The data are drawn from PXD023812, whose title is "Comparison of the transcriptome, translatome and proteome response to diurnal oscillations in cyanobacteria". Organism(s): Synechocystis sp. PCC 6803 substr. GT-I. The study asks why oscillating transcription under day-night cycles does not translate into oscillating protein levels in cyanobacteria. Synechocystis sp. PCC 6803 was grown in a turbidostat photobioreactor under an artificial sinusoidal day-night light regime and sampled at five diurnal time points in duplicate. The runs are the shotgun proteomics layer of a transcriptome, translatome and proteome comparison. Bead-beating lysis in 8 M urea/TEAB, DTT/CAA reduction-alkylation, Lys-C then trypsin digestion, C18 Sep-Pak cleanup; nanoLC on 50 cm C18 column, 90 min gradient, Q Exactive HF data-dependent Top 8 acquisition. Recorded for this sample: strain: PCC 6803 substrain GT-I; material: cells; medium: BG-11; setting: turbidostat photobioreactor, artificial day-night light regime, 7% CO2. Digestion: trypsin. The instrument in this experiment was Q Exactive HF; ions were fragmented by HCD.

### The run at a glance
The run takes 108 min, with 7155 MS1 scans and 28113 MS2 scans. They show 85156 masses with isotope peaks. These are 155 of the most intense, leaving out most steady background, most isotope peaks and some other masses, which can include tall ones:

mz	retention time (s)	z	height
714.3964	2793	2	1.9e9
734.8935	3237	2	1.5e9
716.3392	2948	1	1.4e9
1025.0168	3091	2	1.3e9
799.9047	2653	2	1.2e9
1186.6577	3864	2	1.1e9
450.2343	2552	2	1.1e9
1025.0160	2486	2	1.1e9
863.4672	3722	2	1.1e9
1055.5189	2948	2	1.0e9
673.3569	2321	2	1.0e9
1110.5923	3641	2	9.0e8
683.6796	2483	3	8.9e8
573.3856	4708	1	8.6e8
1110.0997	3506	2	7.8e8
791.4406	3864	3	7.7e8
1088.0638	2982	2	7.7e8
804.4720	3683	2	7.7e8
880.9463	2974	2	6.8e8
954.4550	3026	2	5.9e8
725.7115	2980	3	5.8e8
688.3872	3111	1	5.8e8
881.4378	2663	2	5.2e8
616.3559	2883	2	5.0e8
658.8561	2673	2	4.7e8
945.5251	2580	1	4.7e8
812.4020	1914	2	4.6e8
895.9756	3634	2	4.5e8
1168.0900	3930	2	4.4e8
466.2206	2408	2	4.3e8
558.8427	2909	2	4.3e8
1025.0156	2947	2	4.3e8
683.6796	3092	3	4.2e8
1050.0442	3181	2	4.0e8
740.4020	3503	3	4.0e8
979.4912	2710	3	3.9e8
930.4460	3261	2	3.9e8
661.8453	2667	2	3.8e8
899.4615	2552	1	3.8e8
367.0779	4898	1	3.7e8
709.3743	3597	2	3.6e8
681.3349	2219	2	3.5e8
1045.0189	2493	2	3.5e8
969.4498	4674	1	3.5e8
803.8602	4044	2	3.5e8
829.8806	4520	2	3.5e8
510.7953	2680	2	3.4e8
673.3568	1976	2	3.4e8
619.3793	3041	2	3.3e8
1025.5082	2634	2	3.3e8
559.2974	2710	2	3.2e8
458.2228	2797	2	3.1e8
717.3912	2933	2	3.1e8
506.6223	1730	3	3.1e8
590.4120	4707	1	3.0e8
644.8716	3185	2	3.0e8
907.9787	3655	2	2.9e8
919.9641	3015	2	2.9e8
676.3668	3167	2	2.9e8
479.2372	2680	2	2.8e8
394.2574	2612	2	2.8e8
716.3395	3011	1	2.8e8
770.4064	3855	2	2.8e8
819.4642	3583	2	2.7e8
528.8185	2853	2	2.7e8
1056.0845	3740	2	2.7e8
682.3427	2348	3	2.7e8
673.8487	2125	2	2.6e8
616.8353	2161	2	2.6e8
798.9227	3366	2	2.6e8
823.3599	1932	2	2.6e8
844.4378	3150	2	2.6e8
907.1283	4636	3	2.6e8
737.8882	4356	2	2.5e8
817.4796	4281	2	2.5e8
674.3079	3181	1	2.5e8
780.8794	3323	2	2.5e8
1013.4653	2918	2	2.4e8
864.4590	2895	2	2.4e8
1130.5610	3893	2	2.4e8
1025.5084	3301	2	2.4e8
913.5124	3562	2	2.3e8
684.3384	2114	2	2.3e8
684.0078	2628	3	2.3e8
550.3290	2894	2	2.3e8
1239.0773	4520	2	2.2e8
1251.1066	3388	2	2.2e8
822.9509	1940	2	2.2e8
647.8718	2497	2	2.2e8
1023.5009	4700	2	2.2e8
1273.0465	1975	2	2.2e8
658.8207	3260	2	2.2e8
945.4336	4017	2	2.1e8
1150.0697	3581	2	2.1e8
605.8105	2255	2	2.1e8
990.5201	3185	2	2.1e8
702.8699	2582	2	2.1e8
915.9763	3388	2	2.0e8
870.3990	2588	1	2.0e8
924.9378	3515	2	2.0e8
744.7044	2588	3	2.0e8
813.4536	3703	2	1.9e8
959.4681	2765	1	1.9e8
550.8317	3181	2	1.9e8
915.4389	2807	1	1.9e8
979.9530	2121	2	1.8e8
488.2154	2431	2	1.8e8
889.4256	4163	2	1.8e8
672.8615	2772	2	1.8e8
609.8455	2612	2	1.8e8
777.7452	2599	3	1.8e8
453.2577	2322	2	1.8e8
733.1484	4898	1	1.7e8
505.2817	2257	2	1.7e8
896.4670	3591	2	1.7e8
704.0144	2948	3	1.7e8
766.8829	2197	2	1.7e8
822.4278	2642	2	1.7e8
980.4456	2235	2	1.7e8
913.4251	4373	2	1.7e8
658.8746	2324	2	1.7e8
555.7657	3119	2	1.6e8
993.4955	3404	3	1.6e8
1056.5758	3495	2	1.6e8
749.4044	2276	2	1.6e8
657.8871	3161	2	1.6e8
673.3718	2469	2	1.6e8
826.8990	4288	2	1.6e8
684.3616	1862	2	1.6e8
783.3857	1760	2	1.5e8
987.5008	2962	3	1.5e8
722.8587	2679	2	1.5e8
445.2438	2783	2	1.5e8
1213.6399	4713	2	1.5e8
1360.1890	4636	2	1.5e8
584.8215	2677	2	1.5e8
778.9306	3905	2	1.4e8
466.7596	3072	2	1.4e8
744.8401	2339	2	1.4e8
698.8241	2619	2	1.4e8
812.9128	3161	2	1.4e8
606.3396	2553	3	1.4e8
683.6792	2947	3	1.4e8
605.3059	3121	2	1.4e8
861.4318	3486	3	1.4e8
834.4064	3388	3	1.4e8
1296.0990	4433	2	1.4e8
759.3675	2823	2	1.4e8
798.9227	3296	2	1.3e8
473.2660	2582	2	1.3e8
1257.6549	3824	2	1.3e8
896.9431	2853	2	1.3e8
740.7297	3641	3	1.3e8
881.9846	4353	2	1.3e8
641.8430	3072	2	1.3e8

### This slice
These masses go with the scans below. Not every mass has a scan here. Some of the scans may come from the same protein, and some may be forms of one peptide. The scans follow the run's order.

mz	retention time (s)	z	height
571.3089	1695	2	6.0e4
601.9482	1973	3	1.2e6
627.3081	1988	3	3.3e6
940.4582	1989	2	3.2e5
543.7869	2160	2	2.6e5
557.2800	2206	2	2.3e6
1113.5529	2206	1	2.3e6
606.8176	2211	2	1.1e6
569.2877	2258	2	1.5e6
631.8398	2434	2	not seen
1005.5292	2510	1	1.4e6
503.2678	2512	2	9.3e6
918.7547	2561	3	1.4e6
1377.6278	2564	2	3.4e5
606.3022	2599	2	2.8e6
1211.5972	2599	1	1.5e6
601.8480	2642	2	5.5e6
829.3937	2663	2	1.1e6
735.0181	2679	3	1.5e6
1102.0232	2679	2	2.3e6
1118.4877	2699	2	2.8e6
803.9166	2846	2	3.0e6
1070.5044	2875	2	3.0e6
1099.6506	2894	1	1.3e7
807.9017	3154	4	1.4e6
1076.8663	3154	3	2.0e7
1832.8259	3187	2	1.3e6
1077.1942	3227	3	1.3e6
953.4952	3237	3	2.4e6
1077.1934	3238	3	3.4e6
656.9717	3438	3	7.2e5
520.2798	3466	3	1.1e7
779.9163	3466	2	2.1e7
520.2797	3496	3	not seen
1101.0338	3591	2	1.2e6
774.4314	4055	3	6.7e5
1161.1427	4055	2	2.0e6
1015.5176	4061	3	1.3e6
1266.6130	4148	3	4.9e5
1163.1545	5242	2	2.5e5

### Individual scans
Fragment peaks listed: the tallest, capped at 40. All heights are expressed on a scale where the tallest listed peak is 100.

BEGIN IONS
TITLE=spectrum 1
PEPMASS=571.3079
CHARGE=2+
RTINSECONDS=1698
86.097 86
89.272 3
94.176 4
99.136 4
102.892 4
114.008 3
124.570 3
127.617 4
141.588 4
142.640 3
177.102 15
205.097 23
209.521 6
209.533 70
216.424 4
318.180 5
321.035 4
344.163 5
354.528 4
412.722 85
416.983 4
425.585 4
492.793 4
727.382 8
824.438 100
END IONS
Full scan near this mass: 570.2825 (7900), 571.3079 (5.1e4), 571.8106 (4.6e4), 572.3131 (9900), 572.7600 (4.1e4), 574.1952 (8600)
Top hit: GFIPGSHISAR (90%)
Peak labels:
- imm. L/I, 86.097
- a2, 177.102
- b2, 205.097
- b3, 318.180
- y8++, 412.722
- y7, 727.382
- y8, 824.438

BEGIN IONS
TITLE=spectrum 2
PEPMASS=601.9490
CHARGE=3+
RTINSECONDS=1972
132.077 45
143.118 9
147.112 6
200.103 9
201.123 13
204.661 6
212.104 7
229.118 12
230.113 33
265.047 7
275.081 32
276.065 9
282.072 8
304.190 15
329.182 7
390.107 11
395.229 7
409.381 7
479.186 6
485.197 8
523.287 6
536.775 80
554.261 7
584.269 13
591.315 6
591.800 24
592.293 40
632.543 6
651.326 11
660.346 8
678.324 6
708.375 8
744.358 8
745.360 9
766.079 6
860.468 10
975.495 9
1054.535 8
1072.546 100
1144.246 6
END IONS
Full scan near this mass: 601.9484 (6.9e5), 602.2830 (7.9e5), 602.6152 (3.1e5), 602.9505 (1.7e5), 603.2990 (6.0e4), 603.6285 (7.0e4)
Top hit: NC[Carbamidomethyl]DLTQPDSLHQFTK (99%)
Peak labels:
- y1, 147.112
- int(SL), 201.123
- int(TQ-H2O), 212.104
- int(DL), 229.118
- int(TQ), 230.113
- b2, 275.081
- int(C[Carbamidomethyl]D), 276.065
- b3, 390.107
- y3, 395.229
- y4, 523.287
- y9++, 536.775
- y10-H2O++, 591.800
- y10-NH3++, 592.293
- y11++, 651.326
- y5, 660.346
- int(PDSLHQ), 678.324
- y7, 860.468
- y8, 975.495
- y9-H2O, 1054.535
- y9, 1072.546

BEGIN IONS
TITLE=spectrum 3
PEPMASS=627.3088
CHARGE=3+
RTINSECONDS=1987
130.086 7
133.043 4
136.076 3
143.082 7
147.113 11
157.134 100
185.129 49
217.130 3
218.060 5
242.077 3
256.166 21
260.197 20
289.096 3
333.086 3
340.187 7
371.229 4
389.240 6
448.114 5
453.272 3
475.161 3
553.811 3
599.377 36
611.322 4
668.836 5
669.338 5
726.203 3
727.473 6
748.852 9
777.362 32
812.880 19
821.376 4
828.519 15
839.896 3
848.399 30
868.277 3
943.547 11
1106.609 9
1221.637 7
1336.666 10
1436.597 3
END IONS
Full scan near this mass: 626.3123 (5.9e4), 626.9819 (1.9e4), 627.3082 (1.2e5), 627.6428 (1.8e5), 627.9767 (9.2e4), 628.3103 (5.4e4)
Top hit: AIAAGC[Carbamidomethyl]DDYDTKPIEIK (99%)
Peak labels:
- y1-NH3, 130.086
- imm. C(cam), 133.043
- imm. Y, 136.076
- int(AA), 143.082
- y1, 147.113
- a2, 157.134
- b2, 185.129
- int(GC[Carbamidomethyl]), 218.060
- b3, 256.166
- y2, 260.197
- int(AGC[Carbamidomethyl]), 289.096
- int(GC[Carbamidomethyl]D), 333.086
- int(PIE), 340.187
- y3-H2O, 371.229
- y3, 389.240
- int(GC[Carbamidomethyl]DD), 448.114
- int(PIEI), 453.272
- y9++, 553.811
- y5, 599.377
- y10++, 611.322
- y11++, 668.836
- y11++ isotope, 669.338
- y6, 727.473
- y12++, 748.852
- y13++, 777.362
- y14++, 812.880
- y7, 828.519
- y15++, 848.399
- y8, 943.547
- y9, 1106.609
- y10, 1221.637
- y11, 1336.666

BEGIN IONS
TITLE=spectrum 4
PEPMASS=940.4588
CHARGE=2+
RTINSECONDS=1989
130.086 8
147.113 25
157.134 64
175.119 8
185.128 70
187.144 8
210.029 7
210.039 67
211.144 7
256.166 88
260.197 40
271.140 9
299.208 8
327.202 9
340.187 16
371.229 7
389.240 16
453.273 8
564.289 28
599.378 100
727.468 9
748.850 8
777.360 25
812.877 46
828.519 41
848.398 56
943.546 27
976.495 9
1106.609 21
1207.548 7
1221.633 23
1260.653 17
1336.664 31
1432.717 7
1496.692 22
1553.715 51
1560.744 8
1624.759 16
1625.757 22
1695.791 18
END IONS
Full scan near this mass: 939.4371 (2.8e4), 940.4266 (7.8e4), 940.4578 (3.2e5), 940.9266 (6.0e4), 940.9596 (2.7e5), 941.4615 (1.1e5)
The same neutral mass as scan 3, at another charge and at about the same time. Recurring here: that scan's y8, y9, y10, y11, y12++, y13++, y14++ and y15++.
Top hit: AIAAGC[Carbamidomethyl]DDYDTKPIEIK (99%)
Peak labels:
- y1-NH3, 130.086
- y1, 147.113
- a2, 157.134
- b2, 185.128
- int(PI), 211.144
- b3, 256.166
- y2, 260.197
- a4, 299.208
- b4, 327.202
- int(PIE), 340.187
- y3-H2O, 371.229
- y3, 389.240
- int(PIEI), 453.273
- y5, 599.378
- y6, 727.468
- y12++, 748.850
- y13++, 777.360
- y14++, 812.877
- y7, 828.519
- y15++, 848.398
- y8, 943.546
- y9, 1106.609
- y10, 1221.633
- y11, 1336.664
- y12, 1496.692
- y13, 1553.715
- y14, 1624.759
- y14 isotope, 1625.757
- y15, 1695.791

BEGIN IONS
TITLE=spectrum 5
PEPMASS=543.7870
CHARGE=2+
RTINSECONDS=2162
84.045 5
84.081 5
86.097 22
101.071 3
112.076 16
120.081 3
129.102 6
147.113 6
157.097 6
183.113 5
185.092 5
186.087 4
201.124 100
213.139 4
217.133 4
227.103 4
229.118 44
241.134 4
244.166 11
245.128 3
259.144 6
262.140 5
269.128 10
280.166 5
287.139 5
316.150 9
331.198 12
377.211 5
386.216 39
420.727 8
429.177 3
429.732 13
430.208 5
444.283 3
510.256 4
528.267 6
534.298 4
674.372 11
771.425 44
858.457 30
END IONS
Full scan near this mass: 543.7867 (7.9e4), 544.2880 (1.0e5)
Top hit: DLSPETLSPK (99%)
Peak labels:
- imm. E-H2O, 84.045
- imm. K-NH3, 84.081
- imm. L/I, 86.097
- y1-H2O, 129.102
- y1, 147.113
- int(SP-CO), 157.097
- int(SP), 185.092
- a2, 201.124
- int(PE), 227.103
- b2, 229.118
- y2, 244.166
- b3, 316.150
- y3, 331.198
- y7-H2O++, 377.211
- y7++, 386.216
- y8-H2O++, 420.727
- y8++, 429.732
- y4, 444.283
- int(PETLS), 528.267
- y6, 674.372
- y7, 771.425
- y8, 858.457

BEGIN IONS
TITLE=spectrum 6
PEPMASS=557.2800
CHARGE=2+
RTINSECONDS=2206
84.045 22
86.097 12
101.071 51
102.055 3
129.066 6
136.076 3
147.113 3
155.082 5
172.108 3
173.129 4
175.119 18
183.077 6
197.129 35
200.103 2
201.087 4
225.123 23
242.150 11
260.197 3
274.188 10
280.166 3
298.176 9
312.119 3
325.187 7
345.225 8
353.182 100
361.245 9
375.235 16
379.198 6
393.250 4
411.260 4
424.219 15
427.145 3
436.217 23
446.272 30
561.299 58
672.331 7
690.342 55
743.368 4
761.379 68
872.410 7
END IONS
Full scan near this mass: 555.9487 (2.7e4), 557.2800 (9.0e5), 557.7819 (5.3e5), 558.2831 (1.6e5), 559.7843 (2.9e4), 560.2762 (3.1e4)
Top hit: [Gln->pyro-Glu]-QLQAEDATVR (99%)
Peak labels:
- a1, 84.045
- imm. L/I, 86.097
- imm. Q, 101.071
- imm. E, 102.055
- int(QA-CO), 172.108
- y1, 175.119
- int(AE-H2O), 183.077
- a2, 197.129
- int(QA), 200.103
- int(AE), 201.087
- b2, 225.123
- int(LQ), 242.150
- y2, 274.188
- a3, 325.187
- b3, 353.182
- y3, 375.235
- b4, 424.219
- y8-H2O++, 436.217
- y4, 446.272
- y5, 561.299
- y6-H2O, 672.331
- y6, 690.342
- y7-H2O, 743.368
- y7, 761.379
- y8-NH3, 872.410

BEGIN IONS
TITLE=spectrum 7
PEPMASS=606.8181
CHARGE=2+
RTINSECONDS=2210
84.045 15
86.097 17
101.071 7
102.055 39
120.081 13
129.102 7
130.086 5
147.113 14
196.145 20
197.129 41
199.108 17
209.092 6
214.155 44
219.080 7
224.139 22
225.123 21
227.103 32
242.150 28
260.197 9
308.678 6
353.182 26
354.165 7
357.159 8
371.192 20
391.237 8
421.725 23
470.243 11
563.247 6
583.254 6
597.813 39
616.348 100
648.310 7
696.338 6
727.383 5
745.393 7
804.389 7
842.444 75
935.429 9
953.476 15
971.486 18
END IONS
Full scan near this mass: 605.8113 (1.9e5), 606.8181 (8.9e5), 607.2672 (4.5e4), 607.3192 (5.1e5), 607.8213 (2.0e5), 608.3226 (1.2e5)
Top hit: QLEPEPGAMLK (99%)
Peak labels:
- imm. E-H2O, 84.045
- imm. L/I, 86.097
- a1, 101.071
- imm. E, 102.055
- y1-H2O, 129.102
- y1-NH3, 130.086
- y1, 147.113
- int(EP-CO), 199.108
- int(EP-H2O), 209.092
- a2, 214.155
- b2-H2O, 224.139
- b2-NH3, 225.123
- int(EP), 227.103
- b2, 242.150
- y2, 260.197
- y6++, 308.678
- b3-H2O, 353.182
- b3-NH3, 354.165
- int(PGAM), 357.159
- b3, 371.192
- y3, 391.237
- y8++, 421.725
- int(PGAML), 470.243
- int(PEPGAM), 583.254
- prec-H2O++, 597.813
- y6, 616.348
- y7-H2O, 727.383
- y7, 745.393
- b8-H2O, 804.389
- y8, 842.444
- b9-H2O, 935.429
- y9-H2O, 953.476
- y9, 971.486

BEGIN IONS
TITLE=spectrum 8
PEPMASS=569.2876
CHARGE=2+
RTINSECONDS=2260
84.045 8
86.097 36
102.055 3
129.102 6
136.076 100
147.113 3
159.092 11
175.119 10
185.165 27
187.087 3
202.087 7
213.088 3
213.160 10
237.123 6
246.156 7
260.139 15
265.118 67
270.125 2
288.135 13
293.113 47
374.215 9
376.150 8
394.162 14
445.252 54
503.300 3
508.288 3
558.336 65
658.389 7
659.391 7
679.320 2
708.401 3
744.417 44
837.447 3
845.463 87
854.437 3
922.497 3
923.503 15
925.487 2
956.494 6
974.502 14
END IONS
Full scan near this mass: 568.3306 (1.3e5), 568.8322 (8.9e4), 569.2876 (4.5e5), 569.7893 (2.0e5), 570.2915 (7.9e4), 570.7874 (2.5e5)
Top hit: YETWLAQAR (99%)
Peak labels:
- imm. E-H2O, 84.045
- imm. L/I, 86.097
- imm. E, 102.055
- imm. Y, 136.076
- imm. W, 159.092
- y1, 175.119
- y2, 246.156
- int(TW-CO), 260.139
- a2, 265.118
- int(TW-H2O), 270.125
- int(TW), 288.135
- b2, 293.113
- y3, 374.215
- b3-H2O, 376.150
- b3, 394.162
- y4, 445.252
- y5, 558.336
- y6, 744.417
- y7, 845.463
- y8-H2O, 956.494
- y8, 974.502

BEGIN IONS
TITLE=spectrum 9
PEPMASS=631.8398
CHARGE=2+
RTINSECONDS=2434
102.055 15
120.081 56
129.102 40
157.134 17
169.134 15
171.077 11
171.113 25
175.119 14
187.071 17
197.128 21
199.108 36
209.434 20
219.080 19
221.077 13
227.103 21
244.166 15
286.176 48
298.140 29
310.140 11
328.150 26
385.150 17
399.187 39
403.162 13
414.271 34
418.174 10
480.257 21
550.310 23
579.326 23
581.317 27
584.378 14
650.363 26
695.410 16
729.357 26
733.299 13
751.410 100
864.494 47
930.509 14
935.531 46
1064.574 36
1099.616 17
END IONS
Top hit: TPEAITAVGTFR (99%)
Peak labels:
- imm. E, 102.055
- imm. F, 120.081
- a2, 171.113
- y1, 175.119
- b2, 199.108
- int(PE), 227.103
- int(AIT), 286.176
- int(PEA), 298.140
- b3-H2O, 310.140
- b3, 328.150
- b4, 399.187
- y4, 480.257
- y5, 579.326
- y11++, 581.317
- y6, 650.363
- y7, 751.410
- y8, 864.494
- y9, 935.531
- y10, 1064.574

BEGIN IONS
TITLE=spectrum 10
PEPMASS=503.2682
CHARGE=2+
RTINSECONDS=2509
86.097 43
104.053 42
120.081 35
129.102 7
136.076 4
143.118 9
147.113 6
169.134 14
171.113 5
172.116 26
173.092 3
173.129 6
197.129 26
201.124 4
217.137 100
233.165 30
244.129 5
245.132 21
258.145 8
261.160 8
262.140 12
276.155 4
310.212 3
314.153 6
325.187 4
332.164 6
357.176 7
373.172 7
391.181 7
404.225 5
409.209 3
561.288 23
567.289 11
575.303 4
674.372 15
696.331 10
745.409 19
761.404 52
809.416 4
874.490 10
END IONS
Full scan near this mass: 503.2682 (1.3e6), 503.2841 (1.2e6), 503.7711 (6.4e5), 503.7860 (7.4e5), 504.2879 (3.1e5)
Top hit: MLSLGLEDK (99%)
Peak labels:
- imm. L/I, 86.097
- imm. M, 104.053
- y1-H2O, 129.102
- int(LG-CO), 143.118
- y1, 147.113
- int(LG), 171.113
- int(LS-CO), 173.129
- int(LS), 201.124
- a2, 217.137
- y2-H2O, 244.129
- b2, 245.132
- int(SLG), 258.145
- y2, 262.140
- b3-H2O, 314.153
- b3, 332.164
- y3-H2O, 373.172
- y3, 391.181
- y5, 561.288
- y6, 674.372
- y7, 761.404
- y8, 874.490

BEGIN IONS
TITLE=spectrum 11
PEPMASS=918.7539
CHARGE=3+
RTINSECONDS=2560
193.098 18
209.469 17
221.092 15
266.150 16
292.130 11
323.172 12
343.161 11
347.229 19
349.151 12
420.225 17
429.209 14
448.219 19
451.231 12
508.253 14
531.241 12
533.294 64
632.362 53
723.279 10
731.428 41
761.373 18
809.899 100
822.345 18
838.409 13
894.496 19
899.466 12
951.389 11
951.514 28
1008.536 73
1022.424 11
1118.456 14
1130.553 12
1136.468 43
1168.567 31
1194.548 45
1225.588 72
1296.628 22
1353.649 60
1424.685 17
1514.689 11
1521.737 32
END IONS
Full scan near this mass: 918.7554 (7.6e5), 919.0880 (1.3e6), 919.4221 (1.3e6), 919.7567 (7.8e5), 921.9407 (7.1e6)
Top hit: GYAGVDC[Carbamidomethyl]VEAGGPPAGAGC[Carbamidomethyl]GGYVVGETVK (99%)
Peak labels:
- a2, 193.098
- b2, 221.092
- int(PPA), 266.150
- b3, 292.130
- int(GPPA), 323.172
- int(AGVD), 343.161
- y3, 347.229
- b4, 349.151
- a5, 420.225
- b5, 448.219
- int(PPAGAG), 451.231
- y5, 533.294
- y6, 632.362
- b7, 723.279
- y7, 731.428
- y16++, 761.373
- y17++, 809.899
- b8, 822.345
- y18++, 838.409
- y8, 894.496
- b9, 951.389
- y9, 951.514
- y10, 1008.536
- b10, 1022.424
- b12-H2O, 1118.456
- b12, 1136.468
- y11, 1168.567
- y25-H2O++, 1194.548
- y12, 1225.588
- y13, 1296.628
- y14, 1353.649
- y15, 1424.685
- y16, 1521.737

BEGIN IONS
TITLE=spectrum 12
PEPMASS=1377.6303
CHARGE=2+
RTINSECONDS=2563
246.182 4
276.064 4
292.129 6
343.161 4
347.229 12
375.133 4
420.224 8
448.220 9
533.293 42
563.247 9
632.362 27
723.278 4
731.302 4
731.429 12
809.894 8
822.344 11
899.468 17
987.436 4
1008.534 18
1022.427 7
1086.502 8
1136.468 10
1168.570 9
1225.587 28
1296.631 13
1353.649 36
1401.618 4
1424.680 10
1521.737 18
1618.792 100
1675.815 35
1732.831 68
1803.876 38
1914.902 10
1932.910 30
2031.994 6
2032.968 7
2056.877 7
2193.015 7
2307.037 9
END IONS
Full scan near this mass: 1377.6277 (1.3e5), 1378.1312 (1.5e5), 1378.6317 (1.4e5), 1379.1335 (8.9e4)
Same neutral mass as scan 11, at another charge and at about the same time. The peaks in common include that scan's y10, y11, y12, y13, y14, y15, y16 and y17++.
Top hit: GYAGVDC[Carbamidomethyl]VEAGGPPAGAGC[Carbamidomethyl]GGYVVGETVK (99%)
Peak labels:
- y2, 246.182
- int(DC[Carbamidomethyl]), 276.064
- b3, 292.129
- int(AGVD), 343.161
- y3, 347.229
- int(VDC[Carbamidomethyl]), 375.133
- a5, 420.224
- b5, 448.220
- y5, 533.293
- b6, 563.247
- y6, 632.362
- b7, 723.278
- y7, 731.429
- y17++, 809.894
- b8, 822.344
- y10, 1008.534
- b10, 1022.427
- b12, 1136.468
- y11, 1168.570
- y12, 1225.587
- y13, 1296.631
- y14, 1353.649
- b15, 1401.618
- y15, 1424.680
- y16, 1521.737
- y17, 1618.792
- y18, 1675.815
- y19, 1732.831
- y20, 1803.876
- y21-H2O, 1914.902
- y21, 1932.910
- y22, 2031.994
- y24, 2307.037

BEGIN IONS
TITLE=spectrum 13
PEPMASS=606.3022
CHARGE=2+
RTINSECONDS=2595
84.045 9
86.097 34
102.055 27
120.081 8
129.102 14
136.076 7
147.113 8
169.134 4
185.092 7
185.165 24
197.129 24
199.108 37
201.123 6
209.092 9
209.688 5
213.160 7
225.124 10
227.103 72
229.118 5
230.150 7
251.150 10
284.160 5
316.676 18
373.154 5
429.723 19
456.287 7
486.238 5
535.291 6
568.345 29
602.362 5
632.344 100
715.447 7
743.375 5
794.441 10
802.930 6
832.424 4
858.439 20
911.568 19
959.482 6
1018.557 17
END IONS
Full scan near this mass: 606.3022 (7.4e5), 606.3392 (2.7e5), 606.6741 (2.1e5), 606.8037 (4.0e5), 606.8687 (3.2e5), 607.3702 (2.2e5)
Top hit: [Gln->pyro-Glu]-QLEPEPGAM[Oxidation]LK (99%)
Peak labels:
- a1, 84.045
- imm. L/I, 86.097
- imm. E, 102.055
- y1-H2O, 129.102
- y1, 147.113
- a2, 197.129
- int(EP-CO), 199.108
- int(EP-H2O), 209.092
- b2, 225.124
- int(EP), 227.103
- y6++, 316.676
- int(PGAM[Oxidation]), 373.154
- y8++, 429.723
- int(PGAM[Oxidation]L), 486.238
- y5, 535.291
- y6-CH4SO, 568.345
- y6, 632.344
- y7-H2O, 743.375
- y8-CH4SO, 794.441
- y8, 858.439

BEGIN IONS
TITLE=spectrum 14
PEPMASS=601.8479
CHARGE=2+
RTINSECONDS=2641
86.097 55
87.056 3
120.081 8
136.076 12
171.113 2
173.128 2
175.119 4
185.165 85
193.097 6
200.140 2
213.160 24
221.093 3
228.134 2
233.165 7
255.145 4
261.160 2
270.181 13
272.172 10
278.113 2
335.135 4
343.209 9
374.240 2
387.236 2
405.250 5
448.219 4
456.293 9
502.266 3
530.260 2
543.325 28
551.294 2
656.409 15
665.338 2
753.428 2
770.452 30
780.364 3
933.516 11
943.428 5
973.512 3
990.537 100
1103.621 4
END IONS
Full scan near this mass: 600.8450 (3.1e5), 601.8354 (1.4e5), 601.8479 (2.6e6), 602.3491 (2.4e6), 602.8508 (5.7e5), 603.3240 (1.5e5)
Top hit: VIGYNLSLAPR (99%)
Peak labels:
- imm. L/I, 86.097
- imm. N, 87.056
- imm. Y, 136.076
- int(IG), 171.113
- y1, 175.119
- a2, 185.165
- int(GY-CO), 193.097
- int(NL-CO), 200.140
- b2, 213.160
- int(GY), 221.093
- int(NL), 228.134
- y2-NH3, 255.145
- b3, 270.181
- y2, 272.172
- int(YN), 278.113
- int(GYN), 335.135
- y3, 343.209
- int(IGYN), 448.219
- y4, 456.293
- b5-NH3, 530.260
- y5, 543.325
- y6, 656.409
- y7-NH3, 753.428
- y7, 770.452
- y8, 933.516
- y9-NH3, 973.512
- y9, 990.537
- y10, 1103.621

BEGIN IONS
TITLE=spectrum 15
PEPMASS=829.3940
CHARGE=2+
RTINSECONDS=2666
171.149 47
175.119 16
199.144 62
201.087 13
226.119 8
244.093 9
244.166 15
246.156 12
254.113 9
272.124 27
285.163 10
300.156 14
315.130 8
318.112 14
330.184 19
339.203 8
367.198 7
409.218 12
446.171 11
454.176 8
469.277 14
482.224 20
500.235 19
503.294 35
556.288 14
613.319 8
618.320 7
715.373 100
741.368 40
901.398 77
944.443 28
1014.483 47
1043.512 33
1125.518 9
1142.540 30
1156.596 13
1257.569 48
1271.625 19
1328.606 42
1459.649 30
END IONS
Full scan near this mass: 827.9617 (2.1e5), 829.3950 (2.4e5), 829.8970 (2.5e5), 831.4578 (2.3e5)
Top hit: VVMADQLC[Carbamidomethyl]GQFYAR (99%)
Peak labels:
- a2, 171.149
- y1, 175.119
- b2, 199.144
- int(DQ), 244.093
- y2, 246.156
- int(ADQ), 315.130
- int(MAD), 318.112
- b3, 330.184
- y3, 409.218
- int(MADQ), 446.171
- y4, 556.288
- y6, 741.368
- y7, 901.398
- y8, 1014.483
- y9-NH3, 1125.518
- y9, 1142.540
- y10, 1257.569
- y11, 1328.606
- y12, 1459.649

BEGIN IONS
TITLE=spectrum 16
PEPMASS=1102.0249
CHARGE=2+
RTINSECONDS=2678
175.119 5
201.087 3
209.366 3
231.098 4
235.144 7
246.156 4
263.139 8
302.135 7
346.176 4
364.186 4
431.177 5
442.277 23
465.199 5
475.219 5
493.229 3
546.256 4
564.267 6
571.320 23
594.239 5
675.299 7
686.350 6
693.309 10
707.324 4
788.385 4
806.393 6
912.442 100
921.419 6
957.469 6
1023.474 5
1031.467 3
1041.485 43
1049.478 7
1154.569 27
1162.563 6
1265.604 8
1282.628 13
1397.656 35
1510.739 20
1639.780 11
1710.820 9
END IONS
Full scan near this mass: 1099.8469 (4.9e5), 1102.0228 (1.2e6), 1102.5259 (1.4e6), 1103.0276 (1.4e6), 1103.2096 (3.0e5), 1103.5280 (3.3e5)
Top hit: VYTEAELDQLEPEDEPVAR (99%)
Peak labels:
- y1, 175.119
- int(EA), 201.087
- int(TE), 231.098
- a2, 235.144
- y2, 246.156
- b2, 263.139
- int(TEA), 302.135
- b3-H2O, 346.176
- b3, 364.186
- int(TEAE), 431.177
- y4, 442.277
- int(YTEA), 465.199
- b4-H2O, 475.219
- b4, 493.229
- b5-H2O, 546.256
- b5, 564.267
- y5, 571.320
- b6-H2O, 675.299
- y6, 686.350
- b6, 693.309
- b7-H2O, 788.385
- b7, 806.393
- y8, 912.442
- b8, 921.419
- y9-H2O, 1023.474
- b9-H2O, 1031.467
- y9, 1041.485
- b9, 1049.478
- y10, 1154.569
- b10, 1162.563
- y11-NH3, 1265.604
- y11, 1282.628
- y12, 1397.656
- y13, 1510.739
- y14, 1639.780
- y15, 1710.820

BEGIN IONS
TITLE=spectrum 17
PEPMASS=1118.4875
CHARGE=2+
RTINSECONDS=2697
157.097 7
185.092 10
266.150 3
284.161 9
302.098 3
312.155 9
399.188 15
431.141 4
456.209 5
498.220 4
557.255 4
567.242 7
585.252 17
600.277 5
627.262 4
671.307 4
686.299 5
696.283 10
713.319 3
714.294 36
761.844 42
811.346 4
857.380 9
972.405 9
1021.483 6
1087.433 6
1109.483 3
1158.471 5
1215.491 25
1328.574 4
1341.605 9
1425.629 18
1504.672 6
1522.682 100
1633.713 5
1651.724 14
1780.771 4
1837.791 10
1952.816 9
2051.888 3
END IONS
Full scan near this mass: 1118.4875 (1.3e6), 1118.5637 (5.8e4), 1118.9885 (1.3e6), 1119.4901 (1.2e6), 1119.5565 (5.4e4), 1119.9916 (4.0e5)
Top hit: SPVDGEEPPIGADDQERFDY (99%)
Peak labels:
- a2, 157.097
- b2, 185.092
- b3-H2O, 266.150
- b3, 284.161
- int(DGE), 302.098
- int(PVD), 312.155
- b4, 399.188
- int(DGEE), 431.141
- b5, 456.209
- int(PVDGE), 498.220
- a6, 557.255
- b6-H2O, 567.242
- b6, 585.252
- y4, 600.277
- int(PVDGEE), 627.262
- a7, 686.299
- b7-H2O, 696.283
- y12++, 713.319
- b7, 714.294
- y13++, 761.844
- b8, 811.346
- y6, 857.380
- y7, 972.405
- b10, 1021.483
- y8, 1087.433
- prec-H2O++, 1109.483
- y9, 1158.471
- y10, 1215.491
- y11, 1328.574
- y12, 1425.629
- y13-H2O, 1504.672
- y13, 1522.682
- y14-H2O, 1633.713
- y14, 1651.724
- y15, 1780.771
- y16, 1837.791
- y17, 1952.816
- y18, 2051.888

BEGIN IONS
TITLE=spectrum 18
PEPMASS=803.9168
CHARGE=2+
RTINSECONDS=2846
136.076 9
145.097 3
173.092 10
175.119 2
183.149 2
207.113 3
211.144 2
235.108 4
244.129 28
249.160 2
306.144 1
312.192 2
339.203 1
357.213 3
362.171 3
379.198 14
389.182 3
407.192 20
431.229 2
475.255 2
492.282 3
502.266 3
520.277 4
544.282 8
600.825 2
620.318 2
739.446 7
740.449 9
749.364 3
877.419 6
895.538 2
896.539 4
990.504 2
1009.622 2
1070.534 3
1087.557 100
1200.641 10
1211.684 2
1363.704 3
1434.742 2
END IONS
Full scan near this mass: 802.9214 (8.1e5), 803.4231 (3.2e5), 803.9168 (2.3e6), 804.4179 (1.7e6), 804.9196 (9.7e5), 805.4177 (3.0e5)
Top hit: TAAYIPIQEMSINR (99%)
Peak labels:
- imm. Y, 136.076
- a2, 145.097
- b2, 173.092
- y1, 175.119
- int(IP-CO), 183.149
- int(AY-CO), 207.113
- int(IP), 211.144
- int(AY), 235.108
- b3, 244.129
- int(AAY), 306.144
- int(PIQ), 339.203
- a4, 379.198
- b4-H2O, 389.182
- b4, 407.192
- a5, 492.282
- b5-H2O, 502.266
- b5, 520.277
- y9++, 544.282
- y10++, 600.825
- y5, 620.318
- y6, 749.364
- y7, 877.419
- y8, 990.504
- y9-NH3, 1070.534
- y9, 1087.557
- y10, 1200.641
- y11, 1363.704
- y12, 1434.742

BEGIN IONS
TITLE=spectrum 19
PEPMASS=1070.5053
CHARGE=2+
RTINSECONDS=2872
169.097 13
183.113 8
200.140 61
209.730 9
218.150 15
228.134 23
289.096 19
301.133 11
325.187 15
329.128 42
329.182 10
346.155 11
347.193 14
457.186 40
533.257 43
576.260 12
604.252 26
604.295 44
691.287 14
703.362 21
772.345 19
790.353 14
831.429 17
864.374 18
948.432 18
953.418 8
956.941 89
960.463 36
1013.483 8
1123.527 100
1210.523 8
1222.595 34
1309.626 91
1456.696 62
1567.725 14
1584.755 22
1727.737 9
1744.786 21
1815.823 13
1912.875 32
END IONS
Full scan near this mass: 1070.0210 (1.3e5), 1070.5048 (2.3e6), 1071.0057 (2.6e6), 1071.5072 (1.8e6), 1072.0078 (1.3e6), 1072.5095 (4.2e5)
Top hit: NLPAC[Carbamidomethyl]QFSVYEQVAGEEAK (99%)
Peak labels:
- int(PA), 169.097
- a2, 200.140
- y2, 218.150
- b2, 228.134
- int(C[Carbamidomethyl]Q), 289.096
- b3, 325.187
- int(PAC[Carbamidomethyl]), 329.128
- y3-H2O, 329.182
- y3, 347.193
- int(PAC[Carbamidomethyl]Q), 457.186
- y5, 533.257
- int(PAC[Carbamidomethyl]QF), 604.252
- y6, 604.295
- int(PAC[Carbamidomethyl]QFS), 691.287
- y7, 703.362
- y17-NH3++, 948.432
- y17++, 956.941
- y9, 960.463
- y18++, 1013.483
- y10, 1123.527
- y11, 1222.595
- y12, 1309.626
- y13, 1456.696
- y14-NH3, 1567.725
- y14, 1584.755
- y15, 1744.786
- y16, 1815.823
- y17, 1912.875

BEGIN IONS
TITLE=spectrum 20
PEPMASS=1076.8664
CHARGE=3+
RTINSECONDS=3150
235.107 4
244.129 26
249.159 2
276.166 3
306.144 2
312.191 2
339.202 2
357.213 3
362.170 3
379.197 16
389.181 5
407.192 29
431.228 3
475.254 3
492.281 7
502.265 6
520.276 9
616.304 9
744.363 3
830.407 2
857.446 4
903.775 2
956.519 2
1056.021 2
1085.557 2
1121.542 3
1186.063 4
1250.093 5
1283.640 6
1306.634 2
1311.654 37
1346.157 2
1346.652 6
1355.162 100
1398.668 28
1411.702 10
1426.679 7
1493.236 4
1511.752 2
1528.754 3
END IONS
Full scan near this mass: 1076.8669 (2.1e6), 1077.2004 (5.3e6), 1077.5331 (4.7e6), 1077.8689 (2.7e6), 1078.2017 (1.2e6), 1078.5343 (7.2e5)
Against scan 18, this peptide measures about 1621.76 Da heavier. Shared peaks include that scan's b3, b4 and b5. Shifted by that mass, divided by the ion's charge: scan 18's y9++ to 1355.162 (y23++ here), y10++ to 1411.702 (y24++ here).
Top hit: TAAYIPIQEMSINRVDDPEEVLQPNETR (99%)
Peak labels:
- int(AY), 235.107
- b3, 244.129
- y2, 276.166
- int(AAY), 306.144
- int(PIQ), 339.202
- a4, 379.197
- b4-H2O, 389.181
- b4, 407.192
- a5, 492.281
- b5-H2O, 502.265
- b5, 520.276
- y5, 616.304
- y6, 744.363
- y7, 857.446
- y8, 956.519
- y18++, 1056.021
- y9, 1085.557
- y19++, 1121.542
- y20++, 1186.063
- y21++, 1250.093
- y22++, 1306.634
- y11, 1311.654
- y23-H2O++, 1346.157
- y23-H2O++ isotope, 1346.652
- y23++, 1355.162
- y24++, 1411.702
- y12, 1426.679
- y25++, 1493.236
- y26++, 1528.754

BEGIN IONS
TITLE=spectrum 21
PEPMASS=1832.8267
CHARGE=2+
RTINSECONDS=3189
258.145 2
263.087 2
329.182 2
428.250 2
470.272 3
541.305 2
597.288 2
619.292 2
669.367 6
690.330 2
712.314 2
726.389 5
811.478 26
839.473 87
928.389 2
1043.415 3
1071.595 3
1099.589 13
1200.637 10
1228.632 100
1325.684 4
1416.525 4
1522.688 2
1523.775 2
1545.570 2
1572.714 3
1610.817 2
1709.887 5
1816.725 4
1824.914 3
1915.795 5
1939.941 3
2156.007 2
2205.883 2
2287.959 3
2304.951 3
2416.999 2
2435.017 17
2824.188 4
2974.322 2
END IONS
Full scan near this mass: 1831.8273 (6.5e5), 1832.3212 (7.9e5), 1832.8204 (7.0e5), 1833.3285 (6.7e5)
Top hit: RLAEAQGIPYEPPTSVDDTDDEEDESLAVSAVDE via the M+2 peak (99%)
Peak labels:
- int(AVS), 258.145
- y2, 263.087
- int(AVSA), 329.182
- b4, 470.272
- b5, 541.305
- int(PPTSVD), 597.288
- y6, 619.292
- b6, 669.367
- y7, 690.330
- b7, 726.389
- a8, 811.478
- b8, 839.473
- a10, 1071.595
- b10, 1099.589
- a11, 1200.637
- b11, 1228.632
- b12, 1325.684
- b28++, 1522.688
- b14, 1523.775
- b15, 1610.817
- b16, 1709.887
- b17, 1824.914
- b18, 1939.941
- b20, 2156.007
- y23-H2O, 2416.999
- y23, 2435.017
- y26, 2824.188

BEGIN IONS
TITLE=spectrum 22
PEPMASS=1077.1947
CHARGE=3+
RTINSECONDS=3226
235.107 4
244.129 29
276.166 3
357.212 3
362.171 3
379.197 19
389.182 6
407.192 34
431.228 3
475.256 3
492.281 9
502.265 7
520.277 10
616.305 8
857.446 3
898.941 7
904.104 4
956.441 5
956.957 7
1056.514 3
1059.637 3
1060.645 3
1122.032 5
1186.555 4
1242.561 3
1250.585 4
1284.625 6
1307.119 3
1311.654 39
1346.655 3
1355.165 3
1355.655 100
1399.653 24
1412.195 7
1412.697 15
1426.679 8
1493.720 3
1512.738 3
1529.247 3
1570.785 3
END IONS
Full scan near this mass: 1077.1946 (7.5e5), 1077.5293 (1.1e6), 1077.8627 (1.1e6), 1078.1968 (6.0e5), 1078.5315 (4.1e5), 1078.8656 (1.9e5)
Relative to scan 20, the neutral mass is about 0.98 Da heavier. The peaks in common include scan 20's b3, b4, b5, y2, y5, y7, y11 and y12. Shifted by that mass, divided by the ion's charge: scan 20's y18++ to 1056.514, y19++ to 1122.032, y20++ to 1186.555, y21++ to 1250.585, y22++ to 1307.119.
Top hit: TAAYIPIQEMSIN[Deamidated]RVDDPEEVLQPNETR (98%)
Peak labels:
- int(AY), 235.107
- b3, 244.129
- y2, 276.166
- a4, 379.197
- b4-H2O, 389.182
- b4, 407.192
- a5, 492.281
- b5-H2O, 502.265
- b5, 520.277
- y5, 616.305
- y7, 857.446
- y15++, 898.941
- y18++, 1056.514
- y19++, 1122.032
- y20++, 1186.555
- y21++, 1250.585
- y22++, 1307.119
- y11, 1311.654
- y23-H2O++, 1346.655
- y23++, 1355.655
- y24++, 1412.195
- y24++ isotope, 1412.697
- y12, 1426.679
- y25++, 1493.720
- y26++, 1529.247

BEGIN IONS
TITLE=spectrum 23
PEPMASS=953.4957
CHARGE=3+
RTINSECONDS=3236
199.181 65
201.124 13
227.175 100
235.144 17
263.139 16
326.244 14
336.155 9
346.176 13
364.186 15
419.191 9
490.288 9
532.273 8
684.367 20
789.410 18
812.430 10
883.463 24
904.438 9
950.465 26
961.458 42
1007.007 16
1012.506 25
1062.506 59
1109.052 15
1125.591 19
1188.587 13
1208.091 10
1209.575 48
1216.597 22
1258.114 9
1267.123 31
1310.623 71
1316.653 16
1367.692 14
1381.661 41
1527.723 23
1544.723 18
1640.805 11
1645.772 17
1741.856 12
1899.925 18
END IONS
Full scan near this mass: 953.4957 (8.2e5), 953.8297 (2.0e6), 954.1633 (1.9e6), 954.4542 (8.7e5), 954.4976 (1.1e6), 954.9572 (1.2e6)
Top hit: ILVTGGTGFLGTTLC[Carbamidomethyl]NQLEAQGHELTK (99%)
Peak labels:
- a2, 199.181
- int(VT), 201.124
- b2, 227.175
- b3, 326.244
- y4, 490.288
- y6, 684.367
- y7, 812.430
- y8, 883.463
- y17++, 950.465
- y18++, 1007.007
- y9, 1012.506
- y20++, 1109.052
- y10, 1125.591
- y23-NH3++, 1208.091
- y23++, 1216.597
- y24-H2O++, 1258.114
- y24++, 1267.123
- y25++, 1316.653
- y12, 1367.692
- y13, 1527.723
- y14, 1640.805
- y15, 1741.856
- y17, 1899.925
Further peaks fit a co-eluting peptide: YVTYATFTGDASVLEDR, 2+, precursor 954.45. Ions: b2 263.139, b3 364.186, y3 419.191, y4 532.273, y7 789.410, y8 904.438, y9 961.458, y10 1062.506, y11 1209.575, y12 1310.623, y13 1381.661, y14 1544.723, y15 1645.772

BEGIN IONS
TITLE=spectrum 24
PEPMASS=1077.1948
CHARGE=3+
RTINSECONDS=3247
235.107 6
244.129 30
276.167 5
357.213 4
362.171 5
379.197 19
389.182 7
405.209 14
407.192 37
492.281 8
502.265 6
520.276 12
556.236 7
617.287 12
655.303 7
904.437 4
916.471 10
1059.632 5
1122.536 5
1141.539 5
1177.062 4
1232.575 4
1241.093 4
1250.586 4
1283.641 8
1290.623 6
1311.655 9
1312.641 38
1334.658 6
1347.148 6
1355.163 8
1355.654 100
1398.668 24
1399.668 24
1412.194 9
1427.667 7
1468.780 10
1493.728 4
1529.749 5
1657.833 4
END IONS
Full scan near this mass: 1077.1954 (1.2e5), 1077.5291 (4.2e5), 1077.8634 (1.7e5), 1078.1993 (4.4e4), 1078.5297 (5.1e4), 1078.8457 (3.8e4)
The same precursor as scan 22 and at about the same time. A modification may sit on another residue here, which would move the fragments between the two sites. Recurring here: scan 22's b3, b4, b5, y2, y21++, y24++ and y25++.
Top hit: TAAYIPIQEMSINRVDDPEEVLQPN[Deamidated]ETR (90%)
Peak labels:
- int(AY), 235.107
- b3, 244.129
- y2, 276.167
- a4, 379.197
- b4-H2O, 389.182
- y3, 405.209
- b4, 407.192
- a5, 492.281
- b5-H2O, 502.265
- b5, 520.276
- y5, 617.287
- y21++, 1250.586
- y11, 1312.641
- b24-NH3++, 1347.148
- y24++, 1412.194
- y12, 1427.667
- y25++, 1493.728

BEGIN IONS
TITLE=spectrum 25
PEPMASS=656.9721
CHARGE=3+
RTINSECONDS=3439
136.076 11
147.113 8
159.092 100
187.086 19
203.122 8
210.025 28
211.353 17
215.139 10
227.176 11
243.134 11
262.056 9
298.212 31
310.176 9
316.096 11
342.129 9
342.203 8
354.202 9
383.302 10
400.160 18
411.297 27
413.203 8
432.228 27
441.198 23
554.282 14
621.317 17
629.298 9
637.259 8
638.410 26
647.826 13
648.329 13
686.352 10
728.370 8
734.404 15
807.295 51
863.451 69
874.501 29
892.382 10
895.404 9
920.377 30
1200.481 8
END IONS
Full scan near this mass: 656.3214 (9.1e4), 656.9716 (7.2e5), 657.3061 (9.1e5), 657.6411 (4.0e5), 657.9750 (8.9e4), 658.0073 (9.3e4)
Top hit: DFHYEDIWPEDVIYK (90%)
Peak labels:
- imm. Y, 136.076
- y1, 147.113
- imm. W, 159.092
- y2, 310.176
- int(PED), 342.129
- b3, 400.160
- y7++, 432.228
- int(PEDV), 441.198
- int(PEDVI), 554.282
- b6, 807.295
- y7, 863.451
- a7, 892.382
- b7, 920.377

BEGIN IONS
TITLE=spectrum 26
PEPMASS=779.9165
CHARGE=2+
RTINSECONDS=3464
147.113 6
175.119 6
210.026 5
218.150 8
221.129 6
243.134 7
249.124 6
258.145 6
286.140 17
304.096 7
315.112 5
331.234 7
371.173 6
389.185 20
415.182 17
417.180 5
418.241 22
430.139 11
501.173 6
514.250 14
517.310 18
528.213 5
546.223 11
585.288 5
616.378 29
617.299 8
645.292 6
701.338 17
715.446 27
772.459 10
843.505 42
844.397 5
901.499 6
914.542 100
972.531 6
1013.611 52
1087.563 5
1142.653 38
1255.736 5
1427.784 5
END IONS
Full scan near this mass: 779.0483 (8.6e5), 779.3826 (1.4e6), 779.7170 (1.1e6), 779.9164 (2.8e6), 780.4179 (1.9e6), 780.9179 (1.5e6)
Top hit: MN[Deamidated]GLEVAQVVVGSVR (98%)
Peak labels:
- y1, 175.119
- int(LE), 243.134
- int(N[Deamidated]GL), 286.140
- b3, 304.096
- a4, 389.185
- int(N[Deamidated]GLE), 415.182
- b4, 417.180
- y4, 418.241
- y5, 517.310
- b5-H2O, 528.213
- b5, 546.223
- y6, 616.378
- a6, 617.299
- b6, 645.292
- y7, 715.446
- y8, 843.505
- y9, 914.542
- y10, 1013.611
- y11, 1142.653
- y12, 1255.736
- y14, 1427.784

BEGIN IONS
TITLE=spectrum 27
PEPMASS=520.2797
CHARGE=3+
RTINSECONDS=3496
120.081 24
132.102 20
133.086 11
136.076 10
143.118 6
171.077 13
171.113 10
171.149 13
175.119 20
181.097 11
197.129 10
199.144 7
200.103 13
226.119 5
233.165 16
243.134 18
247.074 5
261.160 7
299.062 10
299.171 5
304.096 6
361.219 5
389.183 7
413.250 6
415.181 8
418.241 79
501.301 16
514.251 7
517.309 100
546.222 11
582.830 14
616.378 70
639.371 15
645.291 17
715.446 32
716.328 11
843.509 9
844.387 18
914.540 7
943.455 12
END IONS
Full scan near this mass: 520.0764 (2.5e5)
Same neutral mass as scan 26, in a different charge state. Shared peaks include scan 26's b6, y1, y4, y5, y6, y7, y8 and y9.
Top hit: MN[Deamidated]GLEVAQVVVGSVR (95%)
Peak labels:
- int(GL-CO), 143.118
- int(GL), 171.113
- int(VV-CO), 171.149
- y1, 175.119
- int(VV), 199.144
- int(AQ), 200.103
- int(LE), 243.134
- b2, 247.074
- int(VAQ), 299.171
- b3, 304.096
- y3, 361.219
- y8-H2O++, 413.250
- int(N[Deamidated]GLE), 415.181
- y4, 418.241
- y5, 517.309
- b5, 546.222
- y6, 616.378
- b6, 645.291
- y7, 715.446
- b7, 716.328
- y8, 843.509
- b8, 844.387
- y9, 914.540
- b9, 943.455

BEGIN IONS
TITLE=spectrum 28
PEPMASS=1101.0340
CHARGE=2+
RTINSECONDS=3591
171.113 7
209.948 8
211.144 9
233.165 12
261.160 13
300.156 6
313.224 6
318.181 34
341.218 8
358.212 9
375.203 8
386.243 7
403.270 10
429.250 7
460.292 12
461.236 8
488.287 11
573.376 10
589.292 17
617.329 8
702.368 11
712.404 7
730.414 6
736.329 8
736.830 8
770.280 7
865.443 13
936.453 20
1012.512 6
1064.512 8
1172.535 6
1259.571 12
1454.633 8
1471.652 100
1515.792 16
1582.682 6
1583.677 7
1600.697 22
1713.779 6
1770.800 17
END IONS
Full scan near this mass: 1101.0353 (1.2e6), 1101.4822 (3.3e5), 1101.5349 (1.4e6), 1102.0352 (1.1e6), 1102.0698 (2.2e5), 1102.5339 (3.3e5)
Top hit: FLGLGLEPDSC[Carbamidomethyl]FYIQNEAK (99%)
Peak labels:
- int(LG), 171.113
- a2, 233.165
- b2, 261.160
- int(GLE), 300.156
- b3, 318.181
- int(LGLG), 341.218
- a5, 460.292
- y4, 461.236
- b5, 488.287
- y5, 589.292
- b7-H2O, 712.404
- b7, 730.414
- y12++, 736.329
- y12++ isotope, 736.830
- int(PDSC[Carbamidomethyl]FY), 770.280
- y7, 865.443
- y8, 1012.512
- y9, 1172.535
- y10, 1259.571
- y12-NH3, 1454.633
- y12, 1471.652
- y13-H2O, 1582.682
- y13-NH3, 1583.677
- y13, 1600.697
- y14, 1713.779
- y15, 1770.800

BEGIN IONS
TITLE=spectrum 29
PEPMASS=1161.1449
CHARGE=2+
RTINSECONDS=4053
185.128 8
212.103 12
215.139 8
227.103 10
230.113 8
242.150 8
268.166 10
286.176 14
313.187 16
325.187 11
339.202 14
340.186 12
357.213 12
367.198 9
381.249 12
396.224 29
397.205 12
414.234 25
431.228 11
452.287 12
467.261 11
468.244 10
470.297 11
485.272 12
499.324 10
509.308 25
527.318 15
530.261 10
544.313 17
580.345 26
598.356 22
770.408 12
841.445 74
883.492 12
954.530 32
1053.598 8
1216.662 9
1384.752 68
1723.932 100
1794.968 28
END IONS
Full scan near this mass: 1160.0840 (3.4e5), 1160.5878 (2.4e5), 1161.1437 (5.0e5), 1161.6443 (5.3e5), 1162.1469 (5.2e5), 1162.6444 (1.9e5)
Top hit: ALQTLAPEIPAYVLPTLYYGK (99%)
Peak labels:
- b2, 185.128
- int(QT-H2O), 212.103
- int(TL), 215.139
- int(PE), 227.103
- int(QT), 230.113
- int(LQ), 242.150
- int(TLA-H2O), 268.166
- int(TLA), 286.176
- b3, 313.187
- int(PEI), 340.186
- y3, 367.198
- b4-H2O, 396.224
- b4-NH3, 397.205
- b4, 414.234
- int(PAYV), 431.228
- a5, 499.324
- b5-H2O, 509.308
- b5, 527.318
- y4, 530.261
- int(PAYVL), 544.313
- b6-H2O, 580.345
- b6, 598.356
- y7, 841.445
- y8, 954.530
- y9, 1053.598
- y10, 1216.662
- y12, 1384.752
- y15, 1723.932
- y16, 1794.968

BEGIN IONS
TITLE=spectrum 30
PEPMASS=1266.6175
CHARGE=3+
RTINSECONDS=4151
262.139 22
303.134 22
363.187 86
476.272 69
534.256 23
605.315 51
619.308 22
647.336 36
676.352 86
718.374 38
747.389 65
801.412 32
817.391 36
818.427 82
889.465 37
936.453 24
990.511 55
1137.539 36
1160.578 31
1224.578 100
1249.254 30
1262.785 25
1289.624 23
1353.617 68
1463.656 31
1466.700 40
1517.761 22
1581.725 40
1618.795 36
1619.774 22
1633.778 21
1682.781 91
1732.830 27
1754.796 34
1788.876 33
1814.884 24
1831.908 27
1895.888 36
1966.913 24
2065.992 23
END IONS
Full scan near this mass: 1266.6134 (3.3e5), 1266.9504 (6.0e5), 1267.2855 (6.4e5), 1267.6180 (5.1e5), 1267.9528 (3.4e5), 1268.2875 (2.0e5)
Top hit: VAFTDLATDGGNTEALGVVANVTDLESM[Oxidation]TAAAAEITDK (99%)
Peak labels:
- y2, 262.139
- y3, 363.187
- y4, 476.272
- b5, 534.256
- y5, 605.315
- b6, 647.336
- y6, 676.352
- b7, 718.374
- y7, 747.389
- b8-H2O, 801.412
- y8, 818.427
- y9, 889.465
- y10, 990.511
- y11, 1137.539
- y12-CH4SO, 1160.578
- y12, 1224.578
- y13-CH4SO, 1289.624
- y13, 1353.617
- b15, 1463.656
- y14, 1466.700
- y15, 1581.725
- b17, 1633.778
- y16, 1682.781
- b18, 1732.830
- b19-NH3, 1814.884
- b19, 1831.908
- y18, 1895.888
- y19, 1966.913
- y20, 2065.992

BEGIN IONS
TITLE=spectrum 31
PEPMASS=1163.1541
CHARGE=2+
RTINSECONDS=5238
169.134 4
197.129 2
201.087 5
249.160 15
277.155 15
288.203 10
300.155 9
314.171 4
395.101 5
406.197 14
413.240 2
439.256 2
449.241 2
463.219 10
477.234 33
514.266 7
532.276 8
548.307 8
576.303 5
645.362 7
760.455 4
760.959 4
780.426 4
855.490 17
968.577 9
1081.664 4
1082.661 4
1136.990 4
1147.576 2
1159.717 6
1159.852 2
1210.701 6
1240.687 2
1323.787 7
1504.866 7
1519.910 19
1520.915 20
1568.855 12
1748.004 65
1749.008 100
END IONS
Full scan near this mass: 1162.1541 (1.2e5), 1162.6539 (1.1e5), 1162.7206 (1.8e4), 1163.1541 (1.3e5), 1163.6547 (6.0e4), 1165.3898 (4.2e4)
Top hit: YIEAVPMPVLEILPLIEDIR via the M+2 peak (99%)
Peak labels:
- int(VP-CO), 169.134
- int(VP), 197.129
- int(EA), 201.087
- a2, 249.160
- b2, 277.155
- y2, 288.203
- int(EAV), 300.155
- int(IEA), 314.171
- b3, 406.197
- int(IEAV), 413.240
- int(PVLE), 439.256
- a4, 449.241
- b4, 477.234
- y4-H2O, 514.266
- y4, 532.276
- a5, 548.307
- b5, 576.303
- y5, 645.362
- y13++, 760.455
- y13++ isotope, 760.959
- y7, 855.490
- y8, 968.577
- y9, 1081.664
- y9 isotope, 1082.661
- y10, 1210.701
- y11, 1323.787
- y13, 1519.910
- y13 isotope, 1520.915
- y15, 1748.004
- y15 isotope, 1749.008

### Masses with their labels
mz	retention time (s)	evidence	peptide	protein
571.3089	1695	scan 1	GFIPGSHISAR	rps1A
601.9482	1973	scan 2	NC[Carbamidomethyl]DLTQPDSLHQFTK	Slr0583 protein (Q55412)
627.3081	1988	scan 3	AIAAGC[Carbamidomethyl]DDYDTKPIEIK	CheY subfamily (P74138)
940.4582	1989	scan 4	AIAAGC[Carbamidomethyl]DDYDTKPIEIK	CheY subfamily (P74138)
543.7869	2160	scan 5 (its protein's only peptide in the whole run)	DLSPETLSPK	Sll0169 protein (Q55559) (rests on one peptide)
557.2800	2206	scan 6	[Gln->pyro-Glu]-QLQAEDATVR	rps1A
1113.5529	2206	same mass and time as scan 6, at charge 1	[Gln->pyro-Glu]-QLQAEDATVR	rps1A
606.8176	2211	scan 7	QLEPEPGAMLK	rps1A
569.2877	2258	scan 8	YETWLAQAR	Sll1775 protein (P73619)
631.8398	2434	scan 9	TPEAITAVGTFR	Sll1775 protein (P73619)
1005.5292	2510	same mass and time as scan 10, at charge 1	MLSLGLEDK	phaB
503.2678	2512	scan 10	MLSLGLEDK	phaB
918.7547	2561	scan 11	GYAGVDC[Carbamidomethyl]VEAGGPPAGAGC[Carbamidomethyl]GGYVVGETVK	chlL
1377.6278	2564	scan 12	GYAGVDC[Carbamidomethyl]VEAGGPPAGAGC[Carbamidomethyl]GGYVVGETVK	chlL
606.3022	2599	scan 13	[Gln->pyro-Glu]-QLEPEPGAM[Oxidation]LK	rps1A
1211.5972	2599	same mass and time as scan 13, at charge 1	[Gln->pyro-Glu]-QLEPEPGAM[Oxidation]LK	rps1A
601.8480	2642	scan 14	VIGYNLSLAPR	Sll1775 protein (P73619)
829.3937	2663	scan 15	VVMADQLC[Carbamidomethyl]GQFYAR	Sll1775 protein (P73619)
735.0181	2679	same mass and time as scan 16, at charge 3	VYTEAELDQLEPEDEPVAR	slr0503
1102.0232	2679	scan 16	VYTEAELDQLEPEDEPVAR	slr0503
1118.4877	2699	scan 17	SPVDGEEPPIGADDQERFDY	slr0503
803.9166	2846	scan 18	TAAYIPIQEMSINR	rps1A
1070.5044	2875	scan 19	NLPAC[Carbamidomethyl]QFSVYEQVAGEEAK	Sll1775 protein (P73619)
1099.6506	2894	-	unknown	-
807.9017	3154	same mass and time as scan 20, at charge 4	TAAYIPIQEMSINRVDDPEEVLQPNETR	rps1A
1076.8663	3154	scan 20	TAAYIPIQEMSINRVDDPEEVLQPNETR	rps1A
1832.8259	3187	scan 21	RLAEAQGIPYEPPTSVDDTDDEEDESLAVSAVDE via the M+2 peak	rps1A
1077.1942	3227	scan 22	TAAYIPIQEMSIN[Deamidated]RVDDPEEVLQPNETR	rps1A
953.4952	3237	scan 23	ILVTGGTGFLGTTLC[Carbamidomethyl]NQLEAQGHELTK	Slr0583 protein (Q55412)
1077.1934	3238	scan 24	TAAYIPIQEMSINRVDDPEEVLQPN[Deamidated]ETR	rps1A
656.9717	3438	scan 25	DFHYEDIWPEDVIYK	chlL
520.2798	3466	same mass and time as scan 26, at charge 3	MN[Deamidated]GLEVAQVVVGSVR	rps1A
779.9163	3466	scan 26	MN[Deamidated]GLEVAQVVVGSVR	rps1A
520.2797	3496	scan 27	MN[Deamidated]GLEVAQVVVGSVR	rps1A
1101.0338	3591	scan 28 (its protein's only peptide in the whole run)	FLGLGLEPDSC[Carbamidomethyl]FYIQNEAK	Sll1186 protein (P72847) (rests on one peptide)
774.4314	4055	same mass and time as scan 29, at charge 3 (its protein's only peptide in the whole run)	ALQTLAPEIPAYVLPTLYYGK	Creatinine amidohydrolase (P74740) (rests on one peptide)
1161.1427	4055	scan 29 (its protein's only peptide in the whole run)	ALQTLAPEIPAYVLPTLYYGK	Creatinine amidohydrolase (P74740) (rests on one peptide)
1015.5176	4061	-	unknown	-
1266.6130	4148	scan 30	VAFTDLATDGGNTEALGVVANVTDLESM[Oxidation]TAAAAEITDK	phaB
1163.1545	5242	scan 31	YIEAVPMPVLEILPLIEDIR via the M+2 peak	chlL

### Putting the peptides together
- Scans 1, 6, 7, 13, 18, 20, 21, 22, 24, 26 and 27: 7 peptides of Small ribosomal subunit protein bS1A (rps1A, P73530). These scans cover residues 54-81, 113-122, 142-152, 190-204, 265-275 and 295-328 of its 328 residues.
- Scans 2 and 23: 2 peptides of Slr0583 protein (slr0583, Q55412). These scans cover residues 3-29 and 34-48 of its 310 residues.
- Scans 8, 9, 14, 15 and 19: 5 peptides of Sll1775 protein (sll1775, P73619). These scans cover residues 75-93, 472-482, 627-635, 658-671 and 768-779 of its 817 residues.
- Scans 10 and 30: 2 peptides of Acetoacetyl-CoA reductase (phaB, P73826). These scans cover residues 1-9 and 35-72 of its 240 residues.
- Scans 11, 12, 25 and 31: 3 peptides of Light-independent protochlorophyllide reductase iron-sulfur ATP-binding protein (chlL, P28373). These scans cover residues 64-107 and 193-212 of its 288 residues.
- Scans 16 and 17: 2 peptides of Ycf66-like protein (slr0503, Q55823). These scans cover residues 109-127 and 318-337 of its 337 residues.